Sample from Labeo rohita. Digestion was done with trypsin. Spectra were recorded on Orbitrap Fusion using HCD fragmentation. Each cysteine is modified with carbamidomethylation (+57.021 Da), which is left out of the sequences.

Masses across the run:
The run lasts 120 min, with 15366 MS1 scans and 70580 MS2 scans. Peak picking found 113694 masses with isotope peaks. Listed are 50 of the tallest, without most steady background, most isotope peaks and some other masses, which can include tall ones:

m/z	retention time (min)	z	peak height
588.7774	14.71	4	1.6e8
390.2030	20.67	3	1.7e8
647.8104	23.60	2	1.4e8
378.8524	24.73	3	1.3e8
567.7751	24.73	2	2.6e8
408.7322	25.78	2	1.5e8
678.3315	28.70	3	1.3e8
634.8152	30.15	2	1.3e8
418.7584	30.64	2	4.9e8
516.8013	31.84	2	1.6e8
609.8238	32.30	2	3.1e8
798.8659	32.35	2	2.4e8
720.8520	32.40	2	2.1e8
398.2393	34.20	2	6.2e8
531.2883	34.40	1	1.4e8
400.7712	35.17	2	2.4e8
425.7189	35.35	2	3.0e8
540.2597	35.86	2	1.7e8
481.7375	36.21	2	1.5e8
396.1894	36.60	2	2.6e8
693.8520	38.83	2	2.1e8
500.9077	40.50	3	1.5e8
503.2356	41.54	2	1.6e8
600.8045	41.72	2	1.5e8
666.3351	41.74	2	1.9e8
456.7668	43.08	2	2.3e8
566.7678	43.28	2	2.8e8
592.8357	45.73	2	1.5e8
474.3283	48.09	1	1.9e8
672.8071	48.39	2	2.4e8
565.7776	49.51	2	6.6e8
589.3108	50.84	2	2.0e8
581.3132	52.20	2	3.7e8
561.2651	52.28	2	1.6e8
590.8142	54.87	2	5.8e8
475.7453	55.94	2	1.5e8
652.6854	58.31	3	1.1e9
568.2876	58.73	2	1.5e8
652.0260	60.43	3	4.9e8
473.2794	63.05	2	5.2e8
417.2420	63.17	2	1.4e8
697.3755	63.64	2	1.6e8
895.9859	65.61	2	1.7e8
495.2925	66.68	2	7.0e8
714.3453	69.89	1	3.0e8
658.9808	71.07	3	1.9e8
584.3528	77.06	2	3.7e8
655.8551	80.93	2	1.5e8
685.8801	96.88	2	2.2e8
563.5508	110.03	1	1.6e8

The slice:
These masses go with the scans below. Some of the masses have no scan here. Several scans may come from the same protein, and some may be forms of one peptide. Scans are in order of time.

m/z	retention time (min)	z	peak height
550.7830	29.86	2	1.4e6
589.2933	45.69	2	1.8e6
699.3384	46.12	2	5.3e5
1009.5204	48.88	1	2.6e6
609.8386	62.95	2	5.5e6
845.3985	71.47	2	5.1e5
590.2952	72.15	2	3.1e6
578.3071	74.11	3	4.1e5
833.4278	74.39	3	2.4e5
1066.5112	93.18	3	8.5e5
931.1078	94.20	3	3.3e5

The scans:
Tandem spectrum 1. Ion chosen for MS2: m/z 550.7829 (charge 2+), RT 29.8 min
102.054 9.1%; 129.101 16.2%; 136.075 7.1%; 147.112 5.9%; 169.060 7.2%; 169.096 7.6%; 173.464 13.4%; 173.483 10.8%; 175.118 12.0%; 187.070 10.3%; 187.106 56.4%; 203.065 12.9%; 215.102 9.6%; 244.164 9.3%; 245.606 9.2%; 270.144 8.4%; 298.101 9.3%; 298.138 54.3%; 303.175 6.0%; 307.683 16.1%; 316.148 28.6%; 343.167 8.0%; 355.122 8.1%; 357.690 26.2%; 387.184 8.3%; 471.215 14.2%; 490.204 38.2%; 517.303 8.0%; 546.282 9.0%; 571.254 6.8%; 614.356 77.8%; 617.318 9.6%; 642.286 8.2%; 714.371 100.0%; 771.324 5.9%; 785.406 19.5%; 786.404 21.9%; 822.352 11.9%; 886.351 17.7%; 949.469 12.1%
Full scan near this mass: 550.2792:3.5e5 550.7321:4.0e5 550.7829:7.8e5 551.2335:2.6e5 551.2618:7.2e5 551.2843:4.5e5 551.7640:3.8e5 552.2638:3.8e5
Proposed sequence: DSLAPASSQPK, 0.99
From: PDZ and LIM domain 7 isoform X2 (ROHU_018838, A0A498N3Z6)
Assignments: 147.112 is y1, 244.164 is y2, 546.282 is y5, 617.318 is y6, 714.371 is y7, 357.690 is y7²⁺, 785.406 is y8, 203.065 is b2, 316.148 is b3, 387.184 is b4, 129.101 is y1-H2O, 298.138 is b3-H2O, 471.215 is int PASSQ

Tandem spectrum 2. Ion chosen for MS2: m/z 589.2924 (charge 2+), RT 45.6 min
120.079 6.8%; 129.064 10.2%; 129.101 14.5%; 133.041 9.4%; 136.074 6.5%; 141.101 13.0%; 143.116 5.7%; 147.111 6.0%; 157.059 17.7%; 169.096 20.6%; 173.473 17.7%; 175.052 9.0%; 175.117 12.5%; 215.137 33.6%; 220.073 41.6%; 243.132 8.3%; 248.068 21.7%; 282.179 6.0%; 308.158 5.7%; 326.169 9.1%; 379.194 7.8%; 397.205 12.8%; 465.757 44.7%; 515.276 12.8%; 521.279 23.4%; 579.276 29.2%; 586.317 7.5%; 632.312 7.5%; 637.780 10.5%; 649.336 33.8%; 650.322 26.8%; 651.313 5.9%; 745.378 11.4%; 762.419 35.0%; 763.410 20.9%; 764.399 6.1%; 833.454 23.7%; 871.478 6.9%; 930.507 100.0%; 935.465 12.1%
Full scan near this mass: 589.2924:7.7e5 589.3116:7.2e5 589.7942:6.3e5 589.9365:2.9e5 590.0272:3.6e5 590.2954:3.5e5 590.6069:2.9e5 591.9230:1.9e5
Proposed sequence: CSPALQAQFR, 0.99
From: carbonyl reductase (NADPH) (ROHU_020449, A0A498N8S3)
Assignments: 175.117 is y1, 521.279 is y4, 649.336 is y5, 762.419 is y6, 833.454 is y7, 930.507 is y8, 465.757 is y8²⁺, 248.068 is b2, 632.312 is y5-NH3, 133.041 is a1, 220.073 is a2, 141.101 is int PA-CO, 169.096 is int PA, 282.179 is int PAL, 120.079 is F immonium

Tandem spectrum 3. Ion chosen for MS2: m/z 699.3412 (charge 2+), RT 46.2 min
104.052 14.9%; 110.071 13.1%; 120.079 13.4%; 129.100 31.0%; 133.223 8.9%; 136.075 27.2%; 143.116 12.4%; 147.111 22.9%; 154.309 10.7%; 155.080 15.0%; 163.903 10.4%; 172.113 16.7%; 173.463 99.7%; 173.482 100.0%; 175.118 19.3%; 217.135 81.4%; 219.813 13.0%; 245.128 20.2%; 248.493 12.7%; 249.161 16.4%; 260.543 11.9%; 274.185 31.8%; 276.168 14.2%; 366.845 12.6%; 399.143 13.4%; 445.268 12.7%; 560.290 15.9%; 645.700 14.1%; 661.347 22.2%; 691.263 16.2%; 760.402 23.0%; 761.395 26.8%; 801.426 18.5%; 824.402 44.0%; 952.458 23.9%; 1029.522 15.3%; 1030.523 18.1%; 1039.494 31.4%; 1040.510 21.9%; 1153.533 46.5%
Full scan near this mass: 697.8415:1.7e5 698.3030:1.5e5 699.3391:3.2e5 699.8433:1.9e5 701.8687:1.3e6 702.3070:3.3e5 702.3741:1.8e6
Proposed sequence: MLNSGAYTDAVQK, 0.99
From: Palmitoyl-protein thioesterase 1 (H4Q32_006206, A0ABQ8LQG0)
Assignments: 147.111 is y1, 445.268 is y4, 560.290 is y5, 661.347 is y6, 824.402 is y7, 952.458 is y9, 1039.494 is y10, 1153.533 is y11, 245.128 is b2, 129.100 is y1-H2O, 217.135 is a2, 104.052 is M immonium, 136.075 is Y immonium

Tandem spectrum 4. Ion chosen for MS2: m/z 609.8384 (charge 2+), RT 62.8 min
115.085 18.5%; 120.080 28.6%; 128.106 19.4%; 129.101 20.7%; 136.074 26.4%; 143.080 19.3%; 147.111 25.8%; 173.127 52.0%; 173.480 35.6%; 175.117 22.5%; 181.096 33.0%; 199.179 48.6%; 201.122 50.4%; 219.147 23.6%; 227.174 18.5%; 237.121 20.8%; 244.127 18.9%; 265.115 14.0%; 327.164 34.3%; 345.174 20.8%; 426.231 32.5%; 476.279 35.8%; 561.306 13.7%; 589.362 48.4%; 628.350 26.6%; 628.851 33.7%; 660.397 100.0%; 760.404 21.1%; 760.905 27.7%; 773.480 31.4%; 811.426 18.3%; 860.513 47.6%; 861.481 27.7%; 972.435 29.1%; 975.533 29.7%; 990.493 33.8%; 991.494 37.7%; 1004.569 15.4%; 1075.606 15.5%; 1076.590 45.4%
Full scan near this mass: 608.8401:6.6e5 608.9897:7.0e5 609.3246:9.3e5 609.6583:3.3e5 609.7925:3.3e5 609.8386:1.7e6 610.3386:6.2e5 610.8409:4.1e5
Proposed sequence: AATDSLALTLSR, 0.99
From: PDZ and LIM domain 7 isoform X2 (ROHU_018838, A0A498N3Z6)
Assignments: 175.117 is y1, 476.279 is y4, 589.362 is y5, 660.397 is y6, 773.480 is y7, 860.513 is y8, 975.533 is y9, 1076.590 is y10, 143.080 is b2, 244.127 is b3, 115.085 is a2

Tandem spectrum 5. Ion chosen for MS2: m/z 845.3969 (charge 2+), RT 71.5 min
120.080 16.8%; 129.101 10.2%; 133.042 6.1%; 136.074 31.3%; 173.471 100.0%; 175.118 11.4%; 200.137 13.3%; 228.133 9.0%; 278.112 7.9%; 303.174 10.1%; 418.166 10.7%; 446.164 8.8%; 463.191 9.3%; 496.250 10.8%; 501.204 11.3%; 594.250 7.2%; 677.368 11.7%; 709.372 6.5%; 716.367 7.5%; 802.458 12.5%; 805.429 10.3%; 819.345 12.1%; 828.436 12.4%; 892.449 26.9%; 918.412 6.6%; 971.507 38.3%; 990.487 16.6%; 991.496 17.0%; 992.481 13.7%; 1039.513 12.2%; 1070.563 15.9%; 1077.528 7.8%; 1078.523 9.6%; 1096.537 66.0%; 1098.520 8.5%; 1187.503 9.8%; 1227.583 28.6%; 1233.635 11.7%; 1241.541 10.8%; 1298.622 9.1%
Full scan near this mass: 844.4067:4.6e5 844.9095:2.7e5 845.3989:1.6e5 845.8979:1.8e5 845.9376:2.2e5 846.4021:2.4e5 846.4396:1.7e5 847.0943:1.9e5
Proposed sequence: GGYNAMGFSQGGQFLR, 0.99
From: Palmitoyl-protein thioesterase 1 (H4Q32_006206, A0ABQ8LQG0)
Assignments: 175.118 is y1, 677.368 is y6, 805.429 is y7, 892.449 is y8, 1039.513 is y9, 1096.537 is y10, 1227.583 is y11, 1298.622 is y12, 278.112 is b3, 463.191 is b5, 1078.523 is y10-H2O, 446.164 is b5-NH3, 120.080 is F immonium, 136.074 is Y immonium

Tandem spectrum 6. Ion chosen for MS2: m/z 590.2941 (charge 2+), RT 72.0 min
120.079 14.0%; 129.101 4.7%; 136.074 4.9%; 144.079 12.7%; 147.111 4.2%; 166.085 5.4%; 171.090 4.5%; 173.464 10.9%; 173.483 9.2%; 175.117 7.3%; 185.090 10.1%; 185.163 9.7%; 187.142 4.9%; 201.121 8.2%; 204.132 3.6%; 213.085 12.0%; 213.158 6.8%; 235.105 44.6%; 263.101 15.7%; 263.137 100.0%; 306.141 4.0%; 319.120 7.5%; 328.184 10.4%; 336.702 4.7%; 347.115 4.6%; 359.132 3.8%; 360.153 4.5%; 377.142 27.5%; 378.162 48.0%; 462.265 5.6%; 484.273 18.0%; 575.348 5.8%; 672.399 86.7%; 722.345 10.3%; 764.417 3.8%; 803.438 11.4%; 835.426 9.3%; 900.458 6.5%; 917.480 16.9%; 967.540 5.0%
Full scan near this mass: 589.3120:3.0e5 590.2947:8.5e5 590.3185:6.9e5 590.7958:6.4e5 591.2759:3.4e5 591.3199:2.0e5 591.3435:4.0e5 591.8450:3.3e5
Proposed sequence: DFNMPLTVSR, 0.95
From: PDZ and LIM domain 7 isoform X2 (ROHU_018838, A0A498N3Z6)
Assignments: 175.117 is y1, 462.265 is y4, 575.348 is y5, 672.399 is y6, 336.702 is y6²⁺, 803.438 is y7, 917.480 is y8, 263.101 is b2, 377.142 is b3, 900.458 is y8-NH3, 359.132 is b3-H2O, 235.105 is a2, 201.121 is int TV, 120.079 is F immonium

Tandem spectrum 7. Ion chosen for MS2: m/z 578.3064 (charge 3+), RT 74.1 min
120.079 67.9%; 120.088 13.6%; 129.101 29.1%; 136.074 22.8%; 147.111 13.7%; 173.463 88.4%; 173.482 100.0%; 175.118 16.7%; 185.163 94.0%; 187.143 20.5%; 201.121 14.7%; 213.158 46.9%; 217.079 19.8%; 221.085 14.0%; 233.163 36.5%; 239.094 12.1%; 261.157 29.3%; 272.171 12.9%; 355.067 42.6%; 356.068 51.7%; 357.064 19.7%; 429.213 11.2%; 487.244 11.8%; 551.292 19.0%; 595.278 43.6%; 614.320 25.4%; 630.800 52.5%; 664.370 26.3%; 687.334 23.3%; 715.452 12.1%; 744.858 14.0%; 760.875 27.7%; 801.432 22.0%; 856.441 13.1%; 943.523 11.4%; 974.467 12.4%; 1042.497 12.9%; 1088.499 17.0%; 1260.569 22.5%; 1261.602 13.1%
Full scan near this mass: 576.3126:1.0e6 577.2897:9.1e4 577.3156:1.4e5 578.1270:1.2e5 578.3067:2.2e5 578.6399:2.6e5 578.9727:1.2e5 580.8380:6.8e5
Proposed sequence: LVFLATDGDHLQFTR, 0.99
From: Palmitoyl-protein thioesterase 1 (H4Q32_006206, A0ABQ8LQG0)
Assignments: 175.118 is y1, 551.292 is y4, 664.370 is y5, 801.432 is y6, 487.244 is y8²⁺, 1088.499 is y9, 595.278 is y10²⁺, 1260.569 is y11, 630.800 is y11²⁺, 687.334 is y12²⁺, 760.875 is y13²⁺, 213.158 is b2, 185.163 is a2, 217.079 is int TD, 233.163 is int FL-CO, 261.157 is int FL, 120.079 is F immonium

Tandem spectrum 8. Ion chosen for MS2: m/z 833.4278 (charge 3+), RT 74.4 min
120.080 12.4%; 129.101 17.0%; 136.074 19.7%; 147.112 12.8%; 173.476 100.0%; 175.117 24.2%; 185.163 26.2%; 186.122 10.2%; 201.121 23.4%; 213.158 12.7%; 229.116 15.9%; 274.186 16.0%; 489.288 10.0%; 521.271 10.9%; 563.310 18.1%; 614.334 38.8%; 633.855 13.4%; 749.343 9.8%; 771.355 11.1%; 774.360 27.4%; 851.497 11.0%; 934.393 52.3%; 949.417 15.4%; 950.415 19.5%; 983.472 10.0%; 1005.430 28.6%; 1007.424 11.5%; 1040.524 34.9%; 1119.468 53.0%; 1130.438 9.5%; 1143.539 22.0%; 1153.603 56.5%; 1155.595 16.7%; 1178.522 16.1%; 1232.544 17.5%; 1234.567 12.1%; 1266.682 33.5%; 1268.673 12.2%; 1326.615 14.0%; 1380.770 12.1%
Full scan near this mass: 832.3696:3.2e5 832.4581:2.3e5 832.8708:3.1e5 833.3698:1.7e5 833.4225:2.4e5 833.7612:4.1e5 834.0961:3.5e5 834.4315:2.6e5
Proposed sequence: VLTETRPADGILLNACCPGWVR, 0.99
From: carbonyl reductase (NADPH) (ROHU_020449, A0A498N8S3)
Assignments: 175.117 is y1, 274.186 is y2, 614.334 is y5, 774.360 is y6, 934.393 is y7, 1005.430 is y8, 1119.468 is y9, 1232.544 is y10, 1143.539 is y20²⁺, 213.158 is b2, 1040.524 is b10, 1153.603 is b11, 1266.682 is b12, 633.855 is b12²⁺, 185.163 is a2

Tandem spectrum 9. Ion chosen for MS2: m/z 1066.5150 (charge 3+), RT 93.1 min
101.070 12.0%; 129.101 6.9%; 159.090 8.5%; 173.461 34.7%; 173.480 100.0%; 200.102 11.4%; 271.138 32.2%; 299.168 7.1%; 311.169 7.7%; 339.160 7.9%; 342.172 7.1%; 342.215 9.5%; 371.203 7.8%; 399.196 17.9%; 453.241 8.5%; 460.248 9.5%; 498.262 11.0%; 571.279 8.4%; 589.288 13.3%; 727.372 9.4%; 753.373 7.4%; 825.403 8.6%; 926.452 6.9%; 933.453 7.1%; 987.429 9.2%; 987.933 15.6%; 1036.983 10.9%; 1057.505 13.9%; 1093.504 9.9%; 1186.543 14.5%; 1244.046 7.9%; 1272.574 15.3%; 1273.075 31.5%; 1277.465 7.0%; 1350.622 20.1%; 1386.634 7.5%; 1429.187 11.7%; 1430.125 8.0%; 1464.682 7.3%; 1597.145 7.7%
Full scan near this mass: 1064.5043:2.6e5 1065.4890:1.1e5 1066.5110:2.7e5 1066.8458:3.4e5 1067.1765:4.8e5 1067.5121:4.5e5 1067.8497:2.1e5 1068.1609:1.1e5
Proposed sequence: AAQAGVGVGDWLVSISDANAEEMTHVEAQNK, 0.90
From: PDZ and LIM domain 7 isoform X2 (ROHU_018838, A0A498N3Z6)
Assignments: 460.248 is y4, 589.288 is y5, 825.403 is y7, 926.452 is y8, 1057.505 is y9, 1186.543 is y10, 1386.634 is y12, 987.429 is y18²⁺, 1036.983 is y19²⁺, 1093.504 is y20²⁺, 1244.046 is y22²⁺, 1272.574 is y23²⁺, 1350.622 is y25²⁺, 271.138 is b3, 342.172 is b4, 399.196 is b5, 498.262 is b6, 129.101 is y1-H2O, 371.203 is y3-H2O, 571.279 is y5-H2O, 101.070 is Q immonium, 159.090 is W immonium, 987.933 is y18²⁺+i, 1273.075 is y23²⁺+i

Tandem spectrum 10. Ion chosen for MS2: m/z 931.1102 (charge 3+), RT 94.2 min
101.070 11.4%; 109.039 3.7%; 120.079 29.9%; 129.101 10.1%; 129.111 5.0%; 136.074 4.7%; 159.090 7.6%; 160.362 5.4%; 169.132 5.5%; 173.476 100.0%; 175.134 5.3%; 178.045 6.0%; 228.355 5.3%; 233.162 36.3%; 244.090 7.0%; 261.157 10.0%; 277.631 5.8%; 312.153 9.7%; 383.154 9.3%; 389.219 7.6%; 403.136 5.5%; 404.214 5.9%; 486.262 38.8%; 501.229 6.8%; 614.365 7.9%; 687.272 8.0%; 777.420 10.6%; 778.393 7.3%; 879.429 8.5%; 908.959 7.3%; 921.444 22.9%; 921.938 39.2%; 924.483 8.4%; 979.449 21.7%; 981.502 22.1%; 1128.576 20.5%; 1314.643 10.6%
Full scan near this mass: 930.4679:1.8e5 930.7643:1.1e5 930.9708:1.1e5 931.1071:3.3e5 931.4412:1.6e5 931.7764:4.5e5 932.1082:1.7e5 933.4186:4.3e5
Proposed sequence: FLQDTMVDPVDSEWFGFYKPGQGK, 0.90
From: Palmitoyl-protein thioesterase 1 (H4Q32_006206, A0ABQ8LQG0)
Assignments: 486.262 is y5, 614.365 is y6, 777.420 is y7, 924.483 is y8, 981.502 is y9, 1128.576 is y10, 1314.643 is y11, 921.444 is y16²⁺, 261.157 is b2, 389.219 is b3, 129.101 is y1-H2O, 233.162 is a2, 244.090 is int QD, 312.153 is int VDP, 101.070 is Q immonium, 120.079 is F immonium, 136.074 is Y immonium, 159.090 is W immonium, 921.938 is y16²⁺+i

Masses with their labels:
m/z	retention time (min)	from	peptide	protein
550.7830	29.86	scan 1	DSLAPASSQPK	PDZ and LIM domain 7 isoform X2 (A0A498N3Z6)
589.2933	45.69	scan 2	CSPALQAQFR	carbonyl reductase (NADPH) (A0A498N8S3)
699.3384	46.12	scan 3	MLNSGAYTDAVQK	Palmitoyl-protein thioesterase 1 (A0ABQ8LQG0)
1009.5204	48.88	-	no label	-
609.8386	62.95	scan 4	AATDSLALTLSR	PDZ and LIM domain 7 isoform X2 (A0A498N3Z6)
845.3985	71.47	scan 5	GGYNAMGFSQGGQFLR	Palmitoyl-protein thioesterase 1 (A0ABQ8LQG0)
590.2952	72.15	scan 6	DFNMPLTVSR	PDZ and LIM domain 7 isoform X2 (A0A498N3Z6)
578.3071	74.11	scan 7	LVFLATDGDHLQFTR	Palmitoyl-protein thioesterase 1 (A0ABQ8LQG0)
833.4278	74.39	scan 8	VLTETRPADGILLNACCPGWVR	carbonyl reductase (NADPH) (A0A498N8S3)
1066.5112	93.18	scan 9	AAQAGVGVGDWLVSISDANAEEMTHVEAQNK	PDZ and LIM domain 7 isoform X2 (A0A498N3Z6)
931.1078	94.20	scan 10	FLQDTMVDPVDSEWFGFYKPGQGK	Palmitoyl-protein thioesterase 1 (A0ABQ8LQG0)

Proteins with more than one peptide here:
- Scans 1, 4, 6 and 9: 4 peptides of PDZ and LIM domain 7 isoform X2 (ROHU_018838, A0A498N3Z6). These scans cover residues 31-40, 47-77, 80-91 and 102-112 of its 160 residues.
- Scans 2 and 8: 2 peptides of carbonyl reductase (NADPH) (ROHU_020449, A0A498N8S3). These scans cover residues 150-159 and 211-232 of its 277 residues.
- Scans 3, 5, 7 and 10: 4 peptides of Palmitoyl-protein thioesterase 1 (H4Q32_006206, A0ABQ8LQG0). These scans cover residues 104-119, 163-175, 227-250 and 277-291 of its 303 residues.